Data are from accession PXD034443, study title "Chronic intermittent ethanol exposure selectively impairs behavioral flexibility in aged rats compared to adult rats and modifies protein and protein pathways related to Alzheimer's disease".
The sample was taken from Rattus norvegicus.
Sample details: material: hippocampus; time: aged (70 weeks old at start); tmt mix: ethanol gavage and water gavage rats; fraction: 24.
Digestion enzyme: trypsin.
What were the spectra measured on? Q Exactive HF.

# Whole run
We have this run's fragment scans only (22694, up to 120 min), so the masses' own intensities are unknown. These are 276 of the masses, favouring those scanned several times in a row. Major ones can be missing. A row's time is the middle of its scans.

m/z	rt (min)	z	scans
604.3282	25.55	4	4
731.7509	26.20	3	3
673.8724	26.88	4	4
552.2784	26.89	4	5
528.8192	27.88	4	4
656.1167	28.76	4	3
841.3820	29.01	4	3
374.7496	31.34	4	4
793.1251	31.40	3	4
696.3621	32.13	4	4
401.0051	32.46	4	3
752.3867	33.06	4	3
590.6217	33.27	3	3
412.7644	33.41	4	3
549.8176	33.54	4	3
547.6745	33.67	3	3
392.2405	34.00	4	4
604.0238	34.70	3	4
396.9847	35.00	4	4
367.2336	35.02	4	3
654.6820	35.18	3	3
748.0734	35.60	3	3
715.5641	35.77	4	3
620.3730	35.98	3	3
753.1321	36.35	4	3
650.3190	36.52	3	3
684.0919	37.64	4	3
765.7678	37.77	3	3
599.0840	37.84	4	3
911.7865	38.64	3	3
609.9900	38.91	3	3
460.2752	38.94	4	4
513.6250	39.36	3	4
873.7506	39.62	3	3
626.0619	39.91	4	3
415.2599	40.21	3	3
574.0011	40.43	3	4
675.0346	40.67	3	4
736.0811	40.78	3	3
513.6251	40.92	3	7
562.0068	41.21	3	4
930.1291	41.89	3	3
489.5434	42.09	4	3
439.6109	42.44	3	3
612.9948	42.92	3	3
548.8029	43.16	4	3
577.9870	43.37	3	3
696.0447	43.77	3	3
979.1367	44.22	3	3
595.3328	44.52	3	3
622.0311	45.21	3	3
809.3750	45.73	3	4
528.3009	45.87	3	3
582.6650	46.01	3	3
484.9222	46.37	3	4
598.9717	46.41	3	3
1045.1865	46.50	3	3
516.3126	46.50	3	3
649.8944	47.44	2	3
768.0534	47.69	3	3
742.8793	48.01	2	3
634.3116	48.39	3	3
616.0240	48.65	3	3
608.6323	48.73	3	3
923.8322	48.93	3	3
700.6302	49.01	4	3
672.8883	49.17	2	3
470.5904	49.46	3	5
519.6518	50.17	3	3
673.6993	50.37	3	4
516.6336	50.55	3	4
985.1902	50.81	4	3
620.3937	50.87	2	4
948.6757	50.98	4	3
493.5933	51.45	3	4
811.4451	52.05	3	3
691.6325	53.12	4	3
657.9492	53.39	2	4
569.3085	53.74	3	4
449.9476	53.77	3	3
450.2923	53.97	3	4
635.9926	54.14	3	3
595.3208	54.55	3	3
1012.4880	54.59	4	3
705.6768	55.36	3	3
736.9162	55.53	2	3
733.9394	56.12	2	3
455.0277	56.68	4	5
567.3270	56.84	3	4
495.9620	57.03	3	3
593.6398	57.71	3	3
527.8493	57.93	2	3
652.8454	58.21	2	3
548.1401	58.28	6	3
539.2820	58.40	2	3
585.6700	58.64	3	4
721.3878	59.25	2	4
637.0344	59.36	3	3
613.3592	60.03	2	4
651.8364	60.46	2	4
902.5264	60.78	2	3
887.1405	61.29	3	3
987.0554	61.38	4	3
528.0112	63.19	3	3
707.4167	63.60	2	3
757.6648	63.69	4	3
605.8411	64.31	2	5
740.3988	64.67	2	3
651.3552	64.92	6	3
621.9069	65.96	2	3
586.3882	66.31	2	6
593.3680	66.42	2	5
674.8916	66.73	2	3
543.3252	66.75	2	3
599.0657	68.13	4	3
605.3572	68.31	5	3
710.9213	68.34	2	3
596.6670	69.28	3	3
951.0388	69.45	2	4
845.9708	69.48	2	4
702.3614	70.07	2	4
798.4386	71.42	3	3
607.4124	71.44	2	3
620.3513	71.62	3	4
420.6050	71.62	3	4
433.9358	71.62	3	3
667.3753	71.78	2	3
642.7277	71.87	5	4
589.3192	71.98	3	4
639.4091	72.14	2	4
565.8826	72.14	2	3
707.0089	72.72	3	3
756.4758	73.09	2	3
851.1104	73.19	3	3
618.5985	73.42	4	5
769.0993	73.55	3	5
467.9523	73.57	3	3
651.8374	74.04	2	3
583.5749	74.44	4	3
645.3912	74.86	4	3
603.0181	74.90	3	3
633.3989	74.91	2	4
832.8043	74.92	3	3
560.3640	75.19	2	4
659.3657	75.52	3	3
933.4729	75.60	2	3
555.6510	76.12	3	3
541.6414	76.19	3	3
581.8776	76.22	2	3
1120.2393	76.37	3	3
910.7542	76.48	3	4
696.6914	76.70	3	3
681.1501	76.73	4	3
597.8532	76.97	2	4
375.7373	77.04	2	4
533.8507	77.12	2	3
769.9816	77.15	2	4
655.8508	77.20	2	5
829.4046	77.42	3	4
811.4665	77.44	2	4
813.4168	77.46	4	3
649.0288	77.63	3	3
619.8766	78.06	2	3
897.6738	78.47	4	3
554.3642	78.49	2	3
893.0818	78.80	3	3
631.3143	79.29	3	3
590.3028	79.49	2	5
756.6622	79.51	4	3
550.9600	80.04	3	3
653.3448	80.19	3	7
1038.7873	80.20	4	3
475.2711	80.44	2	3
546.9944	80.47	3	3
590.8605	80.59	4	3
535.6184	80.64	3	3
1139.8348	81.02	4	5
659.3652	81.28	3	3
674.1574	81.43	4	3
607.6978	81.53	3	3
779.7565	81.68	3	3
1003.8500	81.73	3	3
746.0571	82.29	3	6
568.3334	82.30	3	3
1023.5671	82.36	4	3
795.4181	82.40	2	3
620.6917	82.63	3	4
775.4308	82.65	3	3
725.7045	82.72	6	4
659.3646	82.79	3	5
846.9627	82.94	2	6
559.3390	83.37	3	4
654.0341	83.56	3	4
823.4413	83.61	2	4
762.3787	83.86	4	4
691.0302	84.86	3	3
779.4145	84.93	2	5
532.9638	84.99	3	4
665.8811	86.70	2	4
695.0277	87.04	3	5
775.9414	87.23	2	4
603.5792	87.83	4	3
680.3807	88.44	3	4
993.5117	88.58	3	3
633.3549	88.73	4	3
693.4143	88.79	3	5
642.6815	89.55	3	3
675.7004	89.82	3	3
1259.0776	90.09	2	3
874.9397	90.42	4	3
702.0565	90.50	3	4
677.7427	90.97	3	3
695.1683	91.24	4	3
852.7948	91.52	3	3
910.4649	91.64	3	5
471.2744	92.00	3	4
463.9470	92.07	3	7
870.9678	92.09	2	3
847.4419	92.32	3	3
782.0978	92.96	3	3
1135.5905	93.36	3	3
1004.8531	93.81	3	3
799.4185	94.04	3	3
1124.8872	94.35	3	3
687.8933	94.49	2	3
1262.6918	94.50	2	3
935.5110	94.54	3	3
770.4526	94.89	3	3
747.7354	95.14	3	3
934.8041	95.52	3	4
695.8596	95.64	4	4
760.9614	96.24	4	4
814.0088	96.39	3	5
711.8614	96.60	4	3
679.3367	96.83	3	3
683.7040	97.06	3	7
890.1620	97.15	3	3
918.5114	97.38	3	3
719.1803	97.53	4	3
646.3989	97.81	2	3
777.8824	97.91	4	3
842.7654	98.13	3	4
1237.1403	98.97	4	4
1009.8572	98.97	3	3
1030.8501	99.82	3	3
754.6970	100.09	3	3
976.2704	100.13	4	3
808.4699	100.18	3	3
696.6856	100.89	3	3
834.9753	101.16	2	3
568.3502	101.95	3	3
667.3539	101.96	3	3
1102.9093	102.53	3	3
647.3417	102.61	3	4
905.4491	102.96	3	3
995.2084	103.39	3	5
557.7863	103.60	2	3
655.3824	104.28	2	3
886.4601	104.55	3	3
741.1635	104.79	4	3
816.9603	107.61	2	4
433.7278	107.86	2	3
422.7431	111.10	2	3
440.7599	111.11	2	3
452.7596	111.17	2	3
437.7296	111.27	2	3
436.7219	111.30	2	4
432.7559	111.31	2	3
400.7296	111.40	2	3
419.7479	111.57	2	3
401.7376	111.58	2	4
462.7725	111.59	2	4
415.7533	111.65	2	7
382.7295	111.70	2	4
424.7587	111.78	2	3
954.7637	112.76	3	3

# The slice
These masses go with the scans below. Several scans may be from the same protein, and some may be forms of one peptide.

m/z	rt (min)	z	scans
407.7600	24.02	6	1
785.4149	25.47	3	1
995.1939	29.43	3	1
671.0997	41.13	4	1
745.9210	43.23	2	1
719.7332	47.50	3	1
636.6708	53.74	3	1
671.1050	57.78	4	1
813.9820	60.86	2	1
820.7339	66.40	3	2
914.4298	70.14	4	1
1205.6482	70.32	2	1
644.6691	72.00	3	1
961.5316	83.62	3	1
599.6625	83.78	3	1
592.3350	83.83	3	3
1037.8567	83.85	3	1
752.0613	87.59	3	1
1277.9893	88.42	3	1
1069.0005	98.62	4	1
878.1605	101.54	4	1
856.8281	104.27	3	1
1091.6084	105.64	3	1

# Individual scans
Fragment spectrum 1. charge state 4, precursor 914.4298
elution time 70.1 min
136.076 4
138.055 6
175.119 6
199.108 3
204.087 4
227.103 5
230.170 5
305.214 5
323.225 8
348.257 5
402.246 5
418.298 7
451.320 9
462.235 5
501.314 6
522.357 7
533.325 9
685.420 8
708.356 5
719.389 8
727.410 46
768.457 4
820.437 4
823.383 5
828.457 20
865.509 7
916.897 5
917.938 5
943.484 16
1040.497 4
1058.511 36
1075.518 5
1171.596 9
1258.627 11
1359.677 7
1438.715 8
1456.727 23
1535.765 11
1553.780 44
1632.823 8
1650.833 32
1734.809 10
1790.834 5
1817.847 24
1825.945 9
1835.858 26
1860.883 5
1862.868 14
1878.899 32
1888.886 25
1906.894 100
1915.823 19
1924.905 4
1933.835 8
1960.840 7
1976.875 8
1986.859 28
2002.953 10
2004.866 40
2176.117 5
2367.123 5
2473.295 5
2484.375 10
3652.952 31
Candidates, best first:
- [TMTpro]-LDGETAS[Phospho]DSESRAETAPPPTSIDDTPEVLNR (prob. 0.55)
- [TMTpro]-LDGETASDS[Phospho]ESRAETAPPPTSIDDTPEVLNR (prob. 0.20)
- [TMTpro]-LDGETASDSES[Phospho]RAETAPPPTSIDDTPEVLNR (prob. 0.15)
These differ only in where the modification sits.
Matched peaks (best match):
- y1, 175.119
- y3, 402.246
- y4, 501.314
- y6, 727.410
- y7, 828.457
- y8, 943.484
- y9, 1058.511
- y10, 1171.596
- y11, 1258.627
- y12, 1359.677
- y13, 1456.727
- y14, 1553.780
- y15, 1650.833
- b1, 418.298
- b2, 533.325
- b4, 719.389
- b5, 820.437
- b14++, 916.897
- b15, 1933.835
- b16, 2004.866
- y9-H2O, 1040.497
- y13-H2O, 1438.715
- y14-H2O, 1535.765
- y15-H2O, 1632.823
- b8-H3PO4, 1075.518
- b14-H3PO4, 1734.809
- b15-H3PO4, 1835.858
- b15-H2O, 1915.823
- b16-H3PO4, 1906.894
- b16-H2O, 1986.859
- a16, 1976.875
- PT internal, 199.108
- PE internal, 227.103
- whole tag, 305.214

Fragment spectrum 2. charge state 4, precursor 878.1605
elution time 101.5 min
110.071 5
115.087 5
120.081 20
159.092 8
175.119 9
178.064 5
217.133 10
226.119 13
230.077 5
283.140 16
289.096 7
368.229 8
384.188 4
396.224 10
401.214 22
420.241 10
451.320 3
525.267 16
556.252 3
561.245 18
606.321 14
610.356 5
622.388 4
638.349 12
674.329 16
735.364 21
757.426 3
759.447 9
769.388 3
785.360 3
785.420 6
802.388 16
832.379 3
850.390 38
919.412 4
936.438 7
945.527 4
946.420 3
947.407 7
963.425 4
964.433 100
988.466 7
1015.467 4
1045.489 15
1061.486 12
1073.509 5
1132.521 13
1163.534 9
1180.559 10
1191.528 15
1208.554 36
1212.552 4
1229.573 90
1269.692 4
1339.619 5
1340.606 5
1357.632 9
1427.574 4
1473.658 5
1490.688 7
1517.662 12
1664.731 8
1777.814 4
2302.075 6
Candidates, best first:
- [TMTpro]-DWEDNPFPQGIELFC[Carbamidomethyl]QPSGWQLC[Carbamidomethyl]PER (prob. 0.99)
Matched peaks:
- y1, 175.119
- y3, 401.214
- y4, 561.245
- y5, 674.329
- y6, 802.388
- y7, 988.466
- y8, 1045.489
- y9, 1132.521
- y10, 1229.573
- y11, 1357.632
- y12, 1517.662
- y13, 1664.731
- y14, 1777.814
- y19, 2302.075
- b1, 420.241
- b2, 606.321
- b3, 735.364
- b4, 850.390
- b5, 964.433
- b6, 1061.486
- b7, 1208.554
- b10, 1490.688
- y3-NH3, 384.188
- y6-NH3, 785.360
- y10-NH3, 1212.552
- y11-H2O, 1339.619
- y11-NH3, 1340.606
- b4-H2O, 832.379
- b5-H2O, 946.420
- b5-NH3, 947.407
- b7-NH3, 1191.528
- b10-NH3, 1473.658
- a5, 936.438
- a7, 1180.559
- PQ internal, 226.119
- DN internal, 230.077
- PQG internal, 283.140
- C[Carbamidomethyl]Q internal, 289.096
- PQGI internal, 396.224
- PQGIE internal, 525.267
- PSGWQ internal, 556.252
- PQGIEL internal, 638.349
- imm F, 120.081
- imm W, 159.092
Probably co-isolated: [TMTpro]-AFVHWYVGEGMEEGEFSEAR (3+), giving b3 622.388, b4 759.447, b5 945.527, y13 1427.574

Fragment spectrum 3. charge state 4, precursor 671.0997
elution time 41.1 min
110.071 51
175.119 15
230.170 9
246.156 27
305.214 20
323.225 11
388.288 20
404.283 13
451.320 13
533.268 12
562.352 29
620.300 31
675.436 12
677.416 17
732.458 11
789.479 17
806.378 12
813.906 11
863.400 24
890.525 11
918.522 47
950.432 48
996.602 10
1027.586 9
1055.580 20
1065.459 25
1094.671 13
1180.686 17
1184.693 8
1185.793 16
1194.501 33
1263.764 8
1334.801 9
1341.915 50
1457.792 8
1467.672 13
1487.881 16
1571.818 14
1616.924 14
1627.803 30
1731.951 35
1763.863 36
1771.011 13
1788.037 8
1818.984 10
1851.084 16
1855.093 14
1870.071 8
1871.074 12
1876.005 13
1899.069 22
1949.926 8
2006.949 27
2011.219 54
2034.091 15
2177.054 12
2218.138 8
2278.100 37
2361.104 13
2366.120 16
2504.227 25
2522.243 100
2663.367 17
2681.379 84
Candidates, best first:
- [TMTpro]-VTGLGGEHK[TMTpro]EDSGWSSAEAR (prob. 0.99)
Matched peaks:
- y1, 175.119
- y2, 246.156
- y5, 533.268
- y6, 620.300
- y7, 806.378
- y8, 863.400
- y9, 950.432
- y10, 1065.459
- y11, 1194.501
- y12++, 813.906
- y13, 1763.863
- y15, 1949.926
- y16, 2006.949
- y18, 2177.054
- y19, 2278.100
- b1, 404.283
- b3, 562.352
- b4, 675.436
- b5, 732.458
- b6, 789.479
- b7, 918.522
- b8, 1055.580
- b9, 1487.881
- b10, 1616.924
- b11, 1731.951
- b12, 1818.984
- b13, 1876.005
- b16-H2O, 2218.138
- a7, 890.525
- a8, 1027.586
- precursor, 2681.379
- imm H, 110.071
- whole tag, 305.214

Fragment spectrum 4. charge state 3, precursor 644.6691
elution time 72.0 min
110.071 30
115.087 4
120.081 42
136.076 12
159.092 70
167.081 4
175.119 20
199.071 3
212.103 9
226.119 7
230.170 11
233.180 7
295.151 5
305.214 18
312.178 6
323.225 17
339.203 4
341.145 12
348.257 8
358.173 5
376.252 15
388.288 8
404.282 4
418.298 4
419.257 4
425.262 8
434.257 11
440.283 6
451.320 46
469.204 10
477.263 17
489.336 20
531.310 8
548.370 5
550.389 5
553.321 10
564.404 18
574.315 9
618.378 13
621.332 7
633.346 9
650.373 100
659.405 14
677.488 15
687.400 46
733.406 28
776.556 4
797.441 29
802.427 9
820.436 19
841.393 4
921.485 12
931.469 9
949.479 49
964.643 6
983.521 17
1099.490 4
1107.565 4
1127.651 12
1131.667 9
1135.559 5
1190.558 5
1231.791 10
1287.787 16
Candidates, best first:
- [TMTpro]-ALEDSEWFPQLHR (prob. 0.99)
Matched peaks:
- y1, 175.119
- y2, 312.178
- y3, 425.262
- y4, 553.321
- y5, 650.373
- y6, 797.441
- y7, 983.521
- b1, 376.252
- b2, 489.336
- b3, 618.378
- b4, 733.406
- b5, 820.436
- b6, 949.479
- b7, 1135.559
- y2-NH3, 295.151
- y5-NH3, 633.346
- b5-H2O, 802.427
- b6-H2O, 931.469
- a1, 348.257
- a6, 921.485
- a7, 1107.565
- PQ internal, 226.119
- PQL internal, 339.203
- imm H, 110.071
- imm F, 120.081
- imm W, 159.092
- whole tag, 305.214

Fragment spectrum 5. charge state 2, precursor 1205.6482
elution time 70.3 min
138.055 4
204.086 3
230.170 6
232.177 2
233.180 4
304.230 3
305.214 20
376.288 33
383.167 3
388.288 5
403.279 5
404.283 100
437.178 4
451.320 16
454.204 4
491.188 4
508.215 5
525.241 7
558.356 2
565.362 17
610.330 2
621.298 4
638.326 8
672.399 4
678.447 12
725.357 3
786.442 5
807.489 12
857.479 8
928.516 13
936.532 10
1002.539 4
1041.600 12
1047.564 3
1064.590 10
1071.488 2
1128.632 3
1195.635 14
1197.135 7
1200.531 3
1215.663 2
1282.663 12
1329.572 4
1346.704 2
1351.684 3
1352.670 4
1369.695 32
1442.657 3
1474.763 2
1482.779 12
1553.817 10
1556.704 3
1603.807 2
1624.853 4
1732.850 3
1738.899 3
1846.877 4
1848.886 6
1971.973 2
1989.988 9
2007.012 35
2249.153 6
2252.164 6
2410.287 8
Candidates, best first:
- [TMTpro]-VPGNNAAISSMQEELNK[TMTpro] (prob. 0.99)
Matched peaks:
- y1, 451.320
- y2, 565.362
- y3, 678.447
- y4, 807.489
- y5, 936.532
- y6, 1064.590
- y7, 1195.635
- y8, 1282.663
- y9, 1369.695
- y10, 1482.779
- y11, 1553.817
- y12, 1624.853
- y13, 1738.899
- y16, 2007.012
- b1, 404.283
- b3, 558.356
- b4, 672.399
- b5, 786.442
- b6, 857.479
- b7, 928.516
- b8, 1041.600
- b9, 1128.632
- b10, 1215.663
- b11, 1346.704
- b12, 1474.763
- b13, 1603.807
- b14, 1732.850
- y6-NH3, 1047.564
- y9-H2O, 1351.684
- y9-NH3, 1352.670
- y16-NH3, 1989.988
- a1, 376.288
- precursor-NH3++, 1197.135
- precursor, 2410.287
- PGNN internal, 383.167
- PGNNA internal, 454.204
- PGNNAA internal, 525.241
- whole tag, 305.214

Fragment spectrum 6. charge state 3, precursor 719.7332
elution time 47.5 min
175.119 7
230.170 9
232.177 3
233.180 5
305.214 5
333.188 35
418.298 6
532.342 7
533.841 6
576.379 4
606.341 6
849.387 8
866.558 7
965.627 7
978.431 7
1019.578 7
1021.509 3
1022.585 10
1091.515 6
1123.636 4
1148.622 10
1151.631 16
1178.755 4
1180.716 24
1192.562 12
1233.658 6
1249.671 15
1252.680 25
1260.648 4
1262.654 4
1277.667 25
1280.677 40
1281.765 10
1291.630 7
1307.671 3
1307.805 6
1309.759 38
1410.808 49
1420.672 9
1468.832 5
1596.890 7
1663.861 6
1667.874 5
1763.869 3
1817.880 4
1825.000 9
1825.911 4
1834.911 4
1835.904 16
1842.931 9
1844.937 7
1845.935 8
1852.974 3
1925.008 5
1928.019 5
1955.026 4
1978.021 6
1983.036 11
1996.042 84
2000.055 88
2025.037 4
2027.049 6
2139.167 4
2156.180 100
Candidates, best first:
- [TMTpro]-K[TMTpro]EVTIEC[Carbamidomethyl]QIDGTR (prob. 0.99)
Matched peaks:
- y1, 175.119
- y3, 333.188
- y7, 849.387
- y8, 978.431
- y9, 1091.515
- y10, 1192.562
- y11, 1291.630
- y12, 1420.672
- b2, 866.558
- b3, 965.627
- b4++, 533.841
- b7, 1468.832
- b8, 1596.890
- b10, 1825.000
- whole tag, 305.214

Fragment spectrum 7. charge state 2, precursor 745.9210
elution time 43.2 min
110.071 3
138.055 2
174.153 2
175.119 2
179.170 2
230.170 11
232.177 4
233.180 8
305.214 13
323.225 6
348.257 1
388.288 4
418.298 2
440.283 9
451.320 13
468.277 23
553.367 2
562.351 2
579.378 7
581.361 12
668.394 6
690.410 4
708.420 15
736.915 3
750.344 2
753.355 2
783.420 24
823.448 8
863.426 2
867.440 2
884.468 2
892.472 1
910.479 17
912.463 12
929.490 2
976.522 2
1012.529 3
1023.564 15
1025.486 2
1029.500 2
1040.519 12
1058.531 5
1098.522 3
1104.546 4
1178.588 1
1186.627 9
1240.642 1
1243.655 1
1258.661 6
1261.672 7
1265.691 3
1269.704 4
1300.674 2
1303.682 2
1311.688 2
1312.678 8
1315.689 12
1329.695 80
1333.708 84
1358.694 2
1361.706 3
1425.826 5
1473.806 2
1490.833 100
Candidates, best first:
- [TMTpro]-YLSDEQK[TMTpro] (prob. 0.99)
Matched peaks:
- y1, 451.320
- y2, 579.378
- y3, 708.420
- y4, 823.448
- y5, 910.479
- y6, 1023.564
- b1, 468.277
- b2, 581.361
- b3, 668.394
- b4, 783.420
- b5, 912.463
- b6, 1040.519
- y2-NH3, 562.351
- y3-H2O, 690.410
- y5-H2O, 892.472
- a1, 440.283
- a2, 553.367
- a5, 884.468
- a6, 1012.529
- precursor-H2O++, 736.915
- precursor, 1490.833
- whole tag, 305.214

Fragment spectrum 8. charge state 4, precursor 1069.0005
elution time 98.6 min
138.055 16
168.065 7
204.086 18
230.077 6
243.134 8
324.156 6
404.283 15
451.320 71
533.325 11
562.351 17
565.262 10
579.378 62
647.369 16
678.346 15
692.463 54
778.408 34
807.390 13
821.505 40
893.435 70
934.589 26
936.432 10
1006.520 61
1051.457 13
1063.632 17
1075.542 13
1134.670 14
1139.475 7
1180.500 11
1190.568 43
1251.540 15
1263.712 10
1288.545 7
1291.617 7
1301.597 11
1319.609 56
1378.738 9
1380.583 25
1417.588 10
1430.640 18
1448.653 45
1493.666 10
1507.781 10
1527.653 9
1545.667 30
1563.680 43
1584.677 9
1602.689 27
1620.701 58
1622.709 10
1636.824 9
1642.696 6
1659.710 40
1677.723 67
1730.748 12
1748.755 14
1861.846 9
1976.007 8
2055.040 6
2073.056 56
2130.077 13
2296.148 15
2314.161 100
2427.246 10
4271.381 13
Candidates, best first:
- [TMTpro]-VENMDIS[Phospho]DEEDGGALPSGPPELEEDEAELELQK[TMTpro] (prob. 0.99)
Matched peaks:
- y1, 451.320
- y2, 579.378
- y3, 692.463
- y4, 821.505
- y5, 934.589
- y6, 1063.632
- y7, 1134.670
- y8, 1263.712
- y9, 1378.738
- y10, 1507.781
- y11, 1636.824
- y14, 1976.007
- y15, 2073.056
- y16, 2130.077
- y18, 2314.161
- y19, 2427.246
- b1, 404.283
- b2, 533.325
- b3, 647.369
- b4, 778.408
- b5, 893.435
- b6, 1006.520
- b8, 1288.545
- b9, 1417.588
- y2-NH3, 562.351
- y15-H2O, 2055.040
- y18-H2O, 2296.148
- b7-H3PO4, 1075.542
- b8-H3PO4, 1190.568
- b9-H3PO4, 1319.609
- b10-H3PO4, 1448.653
- b11-H3PO4, 1563.680
- b12-H3PO4, 1620.701
- b13-H3PO4, 1677.723
- b14-H3PO4, 1748.755
- b15-H3PO4, 1861.846
- DGG internal, 230.077
- EL internal, 243.134
- PPE internal, 324.156
- PSGPPE internal, 565.262

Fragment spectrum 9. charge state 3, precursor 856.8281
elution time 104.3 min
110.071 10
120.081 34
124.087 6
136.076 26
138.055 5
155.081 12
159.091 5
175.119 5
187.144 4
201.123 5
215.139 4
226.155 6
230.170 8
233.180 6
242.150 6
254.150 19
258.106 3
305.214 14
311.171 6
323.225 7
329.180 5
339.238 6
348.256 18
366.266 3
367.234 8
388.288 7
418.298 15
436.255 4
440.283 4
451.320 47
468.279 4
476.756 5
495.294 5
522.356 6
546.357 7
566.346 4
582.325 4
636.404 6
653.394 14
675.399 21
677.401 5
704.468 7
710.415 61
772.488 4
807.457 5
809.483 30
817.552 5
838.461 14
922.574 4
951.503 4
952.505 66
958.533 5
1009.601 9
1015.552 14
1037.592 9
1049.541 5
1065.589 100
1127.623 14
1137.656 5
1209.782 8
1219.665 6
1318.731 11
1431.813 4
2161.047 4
Candidates, best first:
- [TMTpro]-LQEYNIPGVIQSLVGW[Oxidation]K[TMTpro] (prob. 0.90)
Matched peaks:
- y1, 451.320
- y2, 653.394
- y3, 710.415
- y4, 809.483
- y5, 922.574
- y6, 1009.601
- y7, 1137.656
- b1, 418.298
- b2, 546.357
- b3, 675.399
- b4, 838.461
- b5, 952.505
- b6, 1065.589
- b8, 1219.665
- b9, 1318.731
- b10, 1431.813
- a6, 1037.592
- PG internal, 155.081
- SL internal, 201.123
- IQ internal, 242.150
- PGV internal, 254.150
- QE internal, 258.106
- IQS-H2O internal, 311.171
- IQS internal, 329.180
- IPGV internal, 367.234
- PGVIQ internal, 495.294
- PGVIQS internal, 582.325
- imm Y, 136.076
- imm W, 159.091
- whole tag, 305.214

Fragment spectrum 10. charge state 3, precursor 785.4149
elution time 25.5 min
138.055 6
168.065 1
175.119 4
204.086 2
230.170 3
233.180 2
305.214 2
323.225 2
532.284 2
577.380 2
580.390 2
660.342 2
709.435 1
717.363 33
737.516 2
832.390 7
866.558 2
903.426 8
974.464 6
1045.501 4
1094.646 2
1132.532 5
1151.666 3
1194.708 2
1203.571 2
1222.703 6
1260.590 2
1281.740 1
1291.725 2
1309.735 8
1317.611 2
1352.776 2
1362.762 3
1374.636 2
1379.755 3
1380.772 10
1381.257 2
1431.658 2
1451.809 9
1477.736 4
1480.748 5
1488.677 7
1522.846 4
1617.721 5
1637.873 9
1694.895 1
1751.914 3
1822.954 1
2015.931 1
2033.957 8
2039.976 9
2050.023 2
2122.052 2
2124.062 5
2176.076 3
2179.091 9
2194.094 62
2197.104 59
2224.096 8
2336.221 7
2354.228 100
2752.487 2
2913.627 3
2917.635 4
Candidates, best first:
- [TMTpro]-K[TMTpro]EGGGGGASAAADGGAGAAASR (prob. 0.99)
Matched peaks:
- y1, 175.119
- y6, 532.284
- y8, 660.342
- y9, 717.363
- y10, 832.390
- y11, 903.426
- y12, 974.464
- y13, 1045.501
- y14, 1132.532
- y15, 1203.571
- y16, 1260.590
- y17, 1317.611
- y18, 1374.636
- y19, 1431.658
- y20, 1488.677
- y21, 1617.721
- b1, 737.516
- b2, 866.558
- b6, 1094.646
- b7, 1151.666
- b8, 1222.703
- b9, 1309.735
- b10, 1380.772
- b11, 1451.809
- b12, 1522.846
- b13, 1637.873
- b14, 1694.895
- b15, 1751.914
- b16, 1822.954
- b9-H2O, 1291.725
- b10-H2O, 1362.762
- a8, 1194.708
- a9, 1281.740
- a10, 1352.776
- precursor, 2354.228
- whole tag, 305.214

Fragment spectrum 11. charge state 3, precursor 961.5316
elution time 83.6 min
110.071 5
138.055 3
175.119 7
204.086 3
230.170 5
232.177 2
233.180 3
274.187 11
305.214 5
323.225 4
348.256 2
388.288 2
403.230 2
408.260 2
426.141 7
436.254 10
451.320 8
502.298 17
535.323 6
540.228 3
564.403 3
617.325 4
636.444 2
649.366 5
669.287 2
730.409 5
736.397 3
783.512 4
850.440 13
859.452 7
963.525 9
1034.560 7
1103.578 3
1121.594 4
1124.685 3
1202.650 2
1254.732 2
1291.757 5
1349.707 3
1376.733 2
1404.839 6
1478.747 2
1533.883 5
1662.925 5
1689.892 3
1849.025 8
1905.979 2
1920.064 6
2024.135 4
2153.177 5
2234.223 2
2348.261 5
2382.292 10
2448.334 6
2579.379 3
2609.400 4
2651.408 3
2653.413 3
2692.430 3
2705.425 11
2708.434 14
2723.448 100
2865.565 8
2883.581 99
Candidates, best first:
- [TMTpro]-MVNSNLASVEELK[TMTpro]EIDVEVR (prob. 0.99)
Matched peaks:
- y1, 175.119
- y2, 274.187
- y3, 403.230
- y4, 502.298
- y5, 617.325
- y6, 730.409
- y7, 859.452
- y8, 1291.757
- y9, 1404.839
- y10, 1533.883
- y11, 1662.925
- y13, 1849.025
- y14, 1920.064
- y17, 2234.223
- y18, 2348.261
- b1, 436.254
- b2, 535.323
- b3, 649.366
- b4, 736.397
- b5, 850.440
- b6, 963.525
- b7, 1034.560
- b8, 1121.594
- b10, 1349.707
- b11, 1478.747
- b13, 2024.135
- b14, 2153.177
- b18, 2609.400
- b8-H2O, 1103.578
- b9-H2O, 1202.650
- a1, 408.260
- whole tag, 305.214

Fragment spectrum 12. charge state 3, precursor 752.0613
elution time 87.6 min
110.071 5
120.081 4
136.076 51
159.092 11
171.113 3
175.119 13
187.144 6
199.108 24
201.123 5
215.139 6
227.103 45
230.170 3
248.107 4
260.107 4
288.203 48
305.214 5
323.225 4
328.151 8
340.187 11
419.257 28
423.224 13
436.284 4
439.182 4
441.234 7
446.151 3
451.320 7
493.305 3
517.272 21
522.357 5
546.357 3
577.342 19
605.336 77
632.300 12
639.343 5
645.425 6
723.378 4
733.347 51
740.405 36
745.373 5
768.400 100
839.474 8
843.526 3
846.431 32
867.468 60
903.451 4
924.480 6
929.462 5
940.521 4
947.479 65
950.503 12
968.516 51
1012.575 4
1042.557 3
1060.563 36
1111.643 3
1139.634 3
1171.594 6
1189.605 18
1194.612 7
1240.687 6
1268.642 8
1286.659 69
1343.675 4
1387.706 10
Candidates, best first:
- [TMTpro]-NWYVTPEITITDNDLR (prob. 0.99)
Matched peaks:
- y1, 175.119
- y2, 288.203
- y4, 517.272
- y5, 632.300
- y6, 733.347
- y7, 846.431
- y8, 947.479
- y9, 1060.563
- y10, 1189.605
- y11, 1286.659
- y12, 1387.706
- b1, 419.257
- b2, 605.336
- b3, 768.400
- b4, 867.468
- b5, 968.516
- b7, 1194.612
- y8-H2O, 929.462
- y9-H2O, 1042.557
- y10-H2O, 1171.594
- y11-H2O, 1268.642
- b5-H2O, 950.503
- a2, 577.342
- a3, 740.405
- a4, 839.474
- a5, 940.521
- TP-CO internal, 171.113
- IT-CO internal, 187.144
- TP internal, 199.108
- VT internal, 201.123
- IT internal, 215.139
- PE internal, 227.103
- TPE internal, 328.151
- PEI internal, 340.187
- TPEI internal, 441.234
- TDND internal, 446.151
- imm Y, 136.076
- imm W, 159.092
- whole tag, 305.214

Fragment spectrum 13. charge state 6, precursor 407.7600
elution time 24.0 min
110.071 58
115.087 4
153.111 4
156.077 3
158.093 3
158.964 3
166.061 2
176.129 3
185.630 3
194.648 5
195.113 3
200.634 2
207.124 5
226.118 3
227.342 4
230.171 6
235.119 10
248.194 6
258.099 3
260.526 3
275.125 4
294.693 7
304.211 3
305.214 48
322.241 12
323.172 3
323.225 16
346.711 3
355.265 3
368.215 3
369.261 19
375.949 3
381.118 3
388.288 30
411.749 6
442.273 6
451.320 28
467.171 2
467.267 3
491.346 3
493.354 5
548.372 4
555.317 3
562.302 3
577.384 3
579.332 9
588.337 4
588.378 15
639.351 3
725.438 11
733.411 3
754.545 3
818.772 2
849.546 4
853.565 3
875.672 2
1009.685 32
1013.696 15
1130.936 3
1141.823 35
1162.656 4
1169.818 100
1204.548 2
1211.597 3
Candidates, best first:
- [TMTpro]-K[TMTpro]K[TMTpro]PPQQPHHK[TMTpro] (prob. 0.99)
Matched peaks:
- y1, 451.320
- y2, 588.378
- y2++, 294.693
- y3, 725.438
- y4++, 411.749
- y7++, 588.337
- b1++, 369.261
- b2, 1169.818
- y5-NH3++, 467.267
- a2, 1141.823
- PP internal, 195.113
- PH-CO internal, 207.124
- PQ internal, 226.118
- PH internal, 235.119
- HH internal, 275.125
- PPQ internal, 323.172
- imm H, 110.071
- whole tag, 305.214

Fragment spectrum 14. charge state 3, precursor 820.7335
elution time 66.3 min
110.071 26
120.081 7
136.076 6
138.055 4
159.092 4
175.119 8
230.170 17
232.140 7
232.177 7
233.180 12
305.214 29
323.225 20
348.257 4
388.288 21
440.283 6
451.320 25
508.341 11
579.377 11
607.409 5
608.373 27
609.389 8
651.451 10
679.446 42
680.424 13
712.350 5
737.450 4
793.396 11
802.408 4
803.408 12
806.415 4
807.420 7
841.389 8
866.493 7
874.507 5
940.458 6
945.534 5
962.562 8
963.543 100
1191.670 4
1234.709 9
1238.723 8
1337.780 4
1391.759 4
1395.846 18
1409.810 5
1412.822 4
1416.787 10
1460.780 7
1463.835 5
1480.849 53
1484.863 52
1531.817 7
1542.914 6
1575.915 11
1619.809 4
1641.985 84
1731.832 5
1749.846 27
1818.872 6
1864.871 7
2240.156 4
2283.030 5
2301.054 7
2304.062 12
Candidates, best first:
- [TMTpro]-YEN[Deamidated]EVLQLEEDERFEGR (prob. 0.70)
- none of these (prob. 0.30)
Matched peaks:
- y1, 175.119
- y2, 232.140
- y6, 793.396
- y13, 1619.809
- b3, 712.350
- b4, 841.389
- b5, 940.458
- y14-NH3, 1731.832
- a1, 440.283
- imm F, 120.081
- imm Y, 136.076
- whole tag, 305.214

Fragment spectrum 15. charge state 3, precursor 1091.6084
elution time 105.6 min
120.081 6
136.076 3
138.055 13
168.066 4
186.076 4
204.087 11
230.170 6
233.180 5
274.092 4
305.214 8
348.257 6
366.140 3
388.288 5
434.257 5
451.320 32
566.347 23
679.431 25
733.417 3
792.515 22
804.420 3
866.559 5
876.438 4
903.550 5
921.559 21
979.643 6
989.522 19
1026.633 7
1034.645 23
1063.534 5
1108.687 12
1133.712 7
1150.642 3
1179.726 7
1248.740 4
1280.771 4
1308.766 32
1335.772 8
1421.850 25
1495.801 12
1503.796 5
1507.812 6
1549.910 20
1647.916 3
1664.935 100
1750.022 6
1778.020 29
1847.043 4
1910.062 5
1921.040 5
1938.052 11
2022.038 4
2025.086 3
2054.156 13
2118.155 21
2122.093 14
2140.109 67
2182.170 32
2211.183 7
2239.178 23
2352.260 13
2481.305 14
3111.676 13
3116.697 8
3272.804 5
Candidates, best first:
- [TMTpro]-EK[TMTpro]IEAELQDIC[Carbamidomethyl]SDVLELLDK[TMTpro] (prob. 0.99)
Matched peaks:
- y1, 451.320
- y2, 566.347
- y3, 679.431
- y4, 792.515
- y5, 921.559
- y6, 1034.645
- y7, 1133.712
- y8, 1248.740
- y9, 1335.772
- y10, 1495.801
- b1, 434.257
- b2, 866.559
- b3, 979.643
- b4, 1108.687
- b5, 1179.726
- b6, 1308.766
- b7, 1421.850
- b8, 1549.910
- b9, 1664.935
- b10, 1778.020
- b11, 1938.052
- b12, 2025.086
- b13, 2140.109
- b14, 2239.178
- b15, 2352.260
- b16, 2481.305
- y5-H2O, 903.550
- b9-NH3, 1647.916
- b11-NH3, 1921.040
- b13-H2O, 2122.093
- a6, 1280.771
- a10, 1750.022
- a11, 1910.062
- a14, 2211.183
- precursor, 3272.804
- whole tag, 305.214

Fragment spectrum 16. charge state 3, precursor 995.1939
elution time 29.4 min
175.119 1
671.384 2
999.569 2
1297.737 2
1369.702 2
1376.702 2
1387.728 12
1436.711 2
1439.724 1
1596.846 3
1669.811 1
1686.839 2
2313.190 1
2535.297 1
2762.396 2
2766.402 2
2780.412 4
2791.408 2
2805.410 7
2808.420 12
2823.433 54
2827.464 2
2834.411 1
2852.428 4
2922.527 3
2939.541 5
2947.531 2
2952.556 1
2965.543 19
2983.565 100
Candidates, best first:
- [TMTpro]-GSSGGSGAK[TMTpro]PSDTASEATRPATLNR (prob. 0.90)
Matched peaks:
- y1, 175.119
- y6, 671.384
- y9, 999.569
- y13, 1387.728
- y16, 1686.839
- y23, 2535.297
- b9, 1297.737
- b12, 1596.846
- b19, 2313.190
- y16-NH3, 1669.811
- precursor, 2983.565

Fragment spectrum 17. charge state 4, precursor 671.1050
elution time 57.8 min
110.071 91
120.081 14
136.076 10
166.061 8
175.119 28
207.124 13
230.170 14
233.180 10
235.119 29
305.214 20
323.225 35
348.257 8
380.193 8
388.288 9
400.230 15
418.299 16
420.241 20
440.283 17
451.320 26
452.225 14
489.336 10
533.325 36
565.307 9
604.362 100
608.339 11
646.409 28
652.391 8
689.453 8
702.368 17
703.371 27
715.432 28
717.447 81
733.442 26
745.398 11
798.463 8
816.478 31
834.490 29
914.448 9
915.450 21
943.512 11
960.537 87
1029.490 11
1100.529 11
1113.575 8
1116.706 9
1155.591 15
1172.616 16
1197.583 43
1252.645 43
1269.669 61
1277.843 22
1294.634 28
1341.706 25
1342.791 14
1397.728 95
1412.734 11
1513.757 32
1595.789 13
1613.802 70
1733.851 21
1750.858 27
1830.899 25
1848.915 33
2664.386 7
Candidates, best first:
- [TMTpro]-DLLSTPHTN[Deamidated]GAPPDSGFLRPQR (prob. 0.98)
Matched peaks:
- y1, 175.119
- y3, 400.230
- y6, 816.478
- y8, 960.537
- y10, 1172.616
- y11, 1269.669
- y13, 1397.728
- y15, 1613.802
- y16, 1750.858
- b1, 420.241
- b2, 533.325
- b3, 646.409
- b4, 733.442
- b5, 834.490
- b10, 1341.706
- b11, 1412.734
- y5-NH3, 652.391
- y8-NH3, 943.512
- y10-NH3, 1155.591
- y11-NH3, 1252.645
- y15-H2O, 1595.789
- y17-NH3, 1830.899
- y17-H2O++, 915.450
- b4-H2O, 715.432
- PH-CO internal, 207.124
- PH internal, 235.119
- imm H, 110.071
- imm F, 120.081
- whole tag, 305.214

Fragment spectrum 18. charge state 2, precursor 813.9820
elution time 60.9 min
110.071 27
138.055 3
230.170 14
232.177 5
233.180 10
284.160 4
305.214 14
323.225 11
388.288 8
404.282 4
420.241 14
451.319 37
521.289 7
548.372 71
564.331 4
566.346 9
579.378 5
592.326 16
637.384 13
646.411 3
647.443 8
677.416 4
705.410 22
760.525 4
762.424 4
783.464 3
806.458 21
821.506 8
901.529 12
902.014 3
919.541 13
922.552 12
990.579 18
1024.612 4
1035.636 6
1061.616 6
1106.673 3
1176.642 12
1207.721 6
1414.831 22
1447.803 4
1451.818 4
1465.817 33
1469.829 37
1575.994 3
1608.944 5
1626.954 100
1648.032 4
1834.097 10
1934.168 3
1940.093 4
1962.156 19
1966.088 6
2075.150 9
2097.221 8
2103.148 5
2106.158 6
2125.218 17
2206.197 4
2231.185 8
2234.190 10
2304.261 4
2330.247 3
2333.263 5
Candidates, best first:
- [TMTpro]-DTALTIAADK[TMTpro] (prob. 0.99)
Matched peaks:
- y1, 451.319
- y2, 566.346
- y3, 637.384
- y5, 821.506
- y6, 922.552
- y7, 1035.636
- y8, 1106.673
- y9, 1207.721
- b1, 420.241
- b2, 521.289
- b3, 592.326
- b4, 705.410
- b5, 806.458
- b6, 919.541
- b7, 990.579
- b8, 1061.616
- b9, 1176.642
- b6-H2O, 901.529
- a3, 564.331
- a4, 677.416
- precursor, 1626.954
- whole tag, 305.214

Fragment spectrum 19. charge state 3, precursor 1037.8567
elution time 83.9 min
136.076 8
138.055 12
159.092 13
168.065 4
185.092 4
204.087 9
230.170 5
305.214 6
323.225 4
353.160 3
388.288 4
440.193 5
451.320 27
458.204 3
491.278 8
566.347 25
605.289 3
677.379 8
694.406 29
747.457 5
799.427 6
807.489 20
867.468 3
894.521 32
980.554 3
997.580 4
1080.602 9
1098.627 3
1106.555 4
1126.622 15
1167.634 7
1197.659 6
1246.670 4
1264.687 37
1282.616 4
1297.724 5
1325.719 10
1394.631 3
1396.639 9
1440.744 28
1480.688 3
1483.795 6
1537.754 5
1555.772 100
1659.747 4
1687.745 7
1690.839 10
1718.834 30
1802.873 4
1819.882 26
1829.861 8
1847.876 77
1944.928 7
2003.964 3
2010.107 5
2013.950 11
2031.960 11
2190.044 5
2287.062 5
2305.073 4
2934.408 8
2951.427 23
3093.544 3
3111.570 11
Candidates, best first:
- [TMTpro]-FREFLEAQDDYEPSWSLQDK[TMTpro] (prob. 0.99)
Matched peaks:
- y1, 451.320
- y2, 566.347
- y3, 694.406
- y4, 807.489
- y5, 894.521
- y6, 1080.602
- y7, 1167.634
- y8, 1264.687
- b5, 997.580
- b6, 1126.622
- b7, 1197.659
- b8, 1325.719
- b9, 1440.744
- b10, 1555.772
- b11, 1718.834
- b12, 1847.876
- b13, 1944.928
- b14, 2031.960
- b16, 2305.073
- y3-NH3, 677.379
- y8-H2O, 1246.670
- b4-NH3, 867.468
- b5-NH3, 980.554
- b10-H2O, 1537.754
- b12-H2O, 1829.861
- b14-H2O, 2013.950
- b16-H2O, 2287.062
- a6, 1098.627
- a8, 1297.724
- a11, 1690.839
- a12, 1819.882
- a14, 2003.964
- precursor, 3111.570
- PS internal, 185.092
- PSWS internal, 458.204
- imm Y, 136.076
- imm W, 159.092
- whole tag, 305.214

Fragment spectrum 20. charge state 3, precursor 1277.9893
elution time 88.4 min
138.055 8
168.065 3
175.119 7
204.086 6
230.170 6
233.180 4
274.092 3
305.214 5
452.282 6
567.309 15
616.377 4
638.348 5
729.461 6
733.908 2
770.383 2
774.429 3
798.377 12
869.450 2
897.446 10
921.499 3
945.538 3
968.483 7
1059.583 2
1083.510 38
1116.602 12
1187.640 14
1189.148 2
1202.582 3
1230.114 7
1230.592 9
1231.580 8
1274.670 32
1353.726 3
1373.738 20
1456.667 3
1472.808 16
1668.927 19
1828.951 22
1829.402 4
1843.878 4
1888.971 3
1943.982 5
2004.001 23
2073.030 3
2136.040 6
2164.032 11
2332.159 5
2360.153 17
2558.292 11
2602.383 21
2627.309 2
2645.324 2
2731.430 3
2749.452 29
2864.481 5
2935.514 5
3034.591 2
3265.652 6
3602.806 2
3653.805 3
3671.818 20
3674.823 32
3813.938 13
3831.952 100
Candidates, best first:
- [TMTpro]-FDAC[Carbamidomethyl]VADFPEK[TMTpro]DC[Carbamidomethyl]PVVVSAGNSELSLQLR (prob. 0.99)
Matched peaks:
- y1, 175.119
- y5, 616.377
- y6, 729.461
- y8, 945.538
- y9, 1059.583
- y10, 1116.602
- y11, 1187.640
- y12, 1274.670
- y13, 1373.738
- y14, 1472.808
- y16, 1668.927
- y17, 1828.951
- y18, 1943.982
- y21, 2602.383
- y22, 2749.452
- y23, 2864.481
- y24, 2935.514
- y25, 3034.591
- y27, 3265.652
- b1, 452.282
- b2, 567.309
- b3, 638.348
- b4, 798.377
- b5, 897.446
- b6, 968.483
- b7, 1083.510
- b10, 1456.667
- b11, 1888.971
- b12, 2004.001
- b13, 2164.032
- b15, 2360.153
- b16++, 1230.114
- b17, 2558.292
- b18, 2645.324
- y22-H2O, 2731.430
- b18-H2O, 2627.309
- a4, 770.383
- a5, 869.450
- a13, 2136.040
- a15, 2332.159
- precursor, 3831.952
- PEK[TMTpro]D internal, 774.429
- whole tag, 305.214

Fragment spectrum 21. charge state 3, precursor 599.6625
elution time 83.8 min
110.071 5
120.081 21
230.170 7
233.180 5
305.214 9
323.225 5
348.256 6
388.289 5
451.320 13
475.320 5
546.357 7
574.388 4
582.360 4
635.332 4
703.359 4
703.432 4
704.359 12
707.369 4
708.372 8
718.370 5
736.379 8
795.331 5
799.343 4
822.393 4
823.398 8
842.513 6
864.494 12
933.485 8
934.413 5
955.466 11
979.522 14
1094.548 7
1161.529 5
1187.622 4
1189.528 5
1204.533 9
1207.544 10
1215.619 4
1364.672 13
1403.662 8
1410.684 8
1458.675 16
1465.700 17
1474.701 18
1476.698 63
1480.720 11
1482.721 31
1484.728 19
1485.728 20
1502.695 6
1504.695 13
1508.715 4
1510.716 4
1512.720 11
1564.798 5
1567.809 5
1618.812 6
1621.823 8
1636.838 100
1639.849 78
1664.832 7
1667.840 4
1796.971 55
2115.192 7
Candidates, best first:
- [TMTpro]-GLVEDDFLMK[TMTpro] and a sodium ion in place of a proton (+21.982 Da), position not fixed by the fragments (prob. 0.40)
- none of these (prob. 0.60)
Matched peaks:
- y1, 451.320
- y2, 582.360
- y4, 842.513
- y5, 979.522
- y6, 1094.548
- y9++, 718.370
- b2, 475.320
- b3, 574.388
- b4, 703.432
- b6, 955.466
- b8, 1215.619
- a8, 1187.622
- precursor, 1796.971
- imm F, 120.081
- whole tag, 305.214

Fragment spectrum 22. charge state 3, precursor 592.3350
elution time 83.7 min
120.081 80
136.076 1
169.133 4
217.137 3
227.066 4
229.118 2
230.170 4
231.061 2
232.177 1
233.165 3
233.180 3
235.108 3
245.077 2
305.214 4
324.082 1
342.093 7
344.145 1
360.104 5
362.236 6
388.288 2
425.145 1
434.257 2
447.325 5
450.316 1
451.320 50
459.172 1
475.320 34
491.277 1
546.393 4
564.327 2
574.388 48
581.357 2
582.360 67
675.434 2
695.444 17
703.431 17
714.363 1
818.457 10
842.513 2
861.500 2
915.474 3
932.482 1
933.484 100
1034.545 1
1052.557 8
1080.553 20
Candidates, best first:
- [TMTpro]-GLVEDDFLMK[TMTpro] (prob. 0.99)
Matched peaks:
- y1, 451.320
- y2, 582.360
- y3, 695.444
- y4, 842.513
- b1, 362.236
- b2, 475.320
- b3, 574.388
- b4, 703.431
- b5, 818.457
- b6, 933.484
- b7, 1080.553
- b6-H2O, 915.474
- a2, 447.325
- a3, 546.393
- a4, 675.434
- a7, 1052.557
- ED-H2O internal, 227.066
- VE internal, 229.118
- DD internal, 231.061
- ED internal, 245.077
- EDD-H2O internal, 342.093
- VED internal, 344.145
- EDD internal, 360.104
- VEDD internal, 459.172
- imm F, 120.081
- whole tag, 305.214

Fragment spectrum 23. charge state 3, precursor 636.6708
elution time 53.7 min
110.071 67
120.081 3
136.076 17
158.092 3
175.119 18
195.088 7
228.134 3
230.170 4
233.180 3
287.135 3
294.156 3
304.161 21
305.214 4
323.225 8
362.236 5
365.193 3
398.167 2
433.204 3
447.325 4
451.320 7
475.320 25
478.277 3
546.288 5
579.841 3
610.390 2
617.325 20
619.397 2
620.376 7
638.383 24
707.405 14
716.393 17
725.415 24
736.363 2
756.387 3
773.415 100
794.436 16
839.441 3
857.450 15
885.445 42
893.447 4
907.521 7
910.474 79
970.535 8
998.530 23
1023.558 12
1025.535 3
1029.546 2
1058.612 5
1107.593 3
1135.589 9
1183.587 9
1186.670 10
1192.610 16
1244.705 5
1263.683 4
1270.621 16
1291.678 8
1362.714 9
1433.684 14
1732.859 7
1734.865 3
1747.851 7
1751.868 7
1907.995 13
Candidates, best first:
- [TMTpro]-GIYSC[Carbamidomethyl]IHGVAIEER (prob. 0.99)
Matched peaks:
- y1, 175.119
- y2, 304.161
- y3, 433.204
- y4, 546.288
- y5, 617.325
- y6, 716.393
- y7, 773.415
- y8, 910.474
- y9, 1023.558
- y10, 1183.587
- y11, 1270.621
- y12, 1433.684
- b1, 362.236
- b2, 475.320
- b3, 638.383
- b4, 725.415
- b5, 885.445
- b6, 998.530
- b7, 1135.589
- b8, 1192.610
- b9, 1291.678
- b10, 1362.714
- y1-NH3, 158.092
- y2-NH3, 287.135
- y7-NH3, 756.387
- y8-NH3, 893.447
- b3-H2O, 620.376
- b4-H2O, 707.405
- a2, 447.325
- a3, 610.390
- a5, 857.450
- a6, 970.535
- a7, 1107.593
- a9, 1263.683
- precursor, 1907.995
- HG internal, 195.088
- GVA internal, 228.134
- HGV internal, 294.156
- HGVA internal, 365.193
- imm H, 110.071
- imm Y, 136.076
- whole tag, 305.214

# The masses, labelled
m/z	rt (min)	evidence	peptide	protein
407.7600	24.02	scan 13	[TMTpro]-K[TMTpro]K[TMTpro]PPQQPHHK[TMTpro]	Ankrd17
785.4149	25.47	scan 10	[TMTpro]-K[TMTpro]EGGGGGASAAADGGAGAAASR	Ksr1
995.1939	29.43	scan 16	[TMTpro]-GSSGGSGAK[TMTpro]PSDTASEATRPATLNR	Eif4g1
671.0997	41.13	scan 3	[TMTpro]-VTGLGGEHK[TMTpro]EDSGWSSAEAR	Ksr1
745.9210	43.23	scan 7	[TMTpro]-YLSDEQK[TMTpro]	Eif4g1
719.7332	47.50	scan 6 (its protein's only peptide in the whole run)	[TMTpro]-K[TMTpro]EVTIEC[Carbamidomethyl]QIDGTR	Atp1b3 (rests on one peptide)
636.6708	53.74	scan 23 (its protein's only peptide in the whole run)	[TMTpro]-GIYSC[Carbamidomethyl]IHGVAIEER	Grin2b (rests on one peptide)
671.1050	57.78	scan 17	[TMTpro]-DLLSTPHTN[Deamidated]GAPPDSGFLRPQR	Sbf1
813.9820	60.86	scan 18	[TMTpro]-DTALTIAADK[TMTpro]	Ankrd17
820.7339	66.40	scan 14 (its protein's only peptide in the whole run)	[TMTpro]-YEN[Deamidated]EVLQLEEDERFEGR (uncertain)	Scn1b, if the peptide is right (rests on one peptide)
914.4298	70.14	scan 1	[TMTpro]-LDGETAS[Phospho]DSESRAETAPPPTSIDDTPEVLNR (site uncertain)	Cds2
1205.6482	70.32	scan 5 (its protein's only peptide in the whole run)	[TMTpro]-VPGNNAAISSMQEELNK[TMTpro]	Arhgap21 (rests on one peptide)
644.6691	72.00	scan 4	[TMTpro]-ALEDSEWFPQLHR	a variant or close relative of Sbf1
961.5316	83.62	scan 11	[TMTpro]-MVNSNLASVEELK[TMTpro]EIDVEVR	Pdha1
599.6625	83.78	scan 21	[TMTpro]-GLVEDDFLMK[TMTpro], carrying a sodium ion in place of a proton (+21.982 Da) at an undetermined site (only a guess)	Sbf1, if the peptide is right
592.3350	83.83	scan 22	[TMTpro]-GLVEDDFLMK[TMTpro]	Sbf1
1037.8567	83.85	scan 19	[TMTpro]-FREFLEAQDDYEPSWSLQDK[TMTpro]	Arfgap1
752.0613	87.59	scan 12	[TMTpro]-NWYVTPEITITDNDLR	Ajm1
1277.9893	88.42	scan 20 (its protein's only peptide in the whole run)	[TMTpro]-FDAC[Carbamidomethyl]VADFPEK[TMTpro]DC[Carbamidomethyl]PVVVSAGNSELSLQLR	Snx17 (rests on one peptide)
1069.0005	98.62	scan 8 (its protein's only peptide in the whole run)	[TMTpro]-VENMDIS[Phospho]DEEDGGALPSGPPELEEDEAELELQK[TMTpro]	Sart1 (rests on one peptide)
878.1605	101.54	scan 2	[TMTpro]-DWEDNPFPQGIELFC[Carbamidomethyl]QPSGWQLC[Carbamidomethyl]PER	Sbf1
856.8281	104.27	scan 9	[TMTpro]-LQEYNIPGVIQSLVGW[Oxidation]K[TMTpro]	Cds2
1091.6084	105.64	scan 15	[TMTpro]-EK[TMTpro]IEAELQDIC[Carbamidomethyl]SDVLELLDK[TMTpro]	Ywhab

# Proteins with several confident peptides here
- Scans 1 and 9: 2 peptides of Phosphatidate cytidylyltransferase 2 (Cds2, Q91XU8). These scans cover residues 26-56 and 311-327 of its 443 residues.
- Scans 2, 4, 17 and 22: 4 peptides of SET binding factor 1 (Sbf1, M0RAP5) or of its close relatives. Scan 21 may belong here too.
- Scans 3 and 10: 2 peptides of Kinase suppressor of ras 1 (Ksr1, A0A8I6AAT0). These scans cover residues 15-36 and 170-189 of its 915 residues.
- Scans 7 and 16: 2 peptides of Eukaryotic translation initiation factor 4 gamma 1 (Eif4g1, D3ZU13). These scans cover residues 1099-1123 and 1513-1519 of its 1599 residues.
- Scans 13 and 18: 2 peptides of Ankyrin repeat domain-containing protein 17 (Ankrd17, A0A8I6AAR9). These scans cover residues 54-63 and 1331-1340 of its 2622 residues.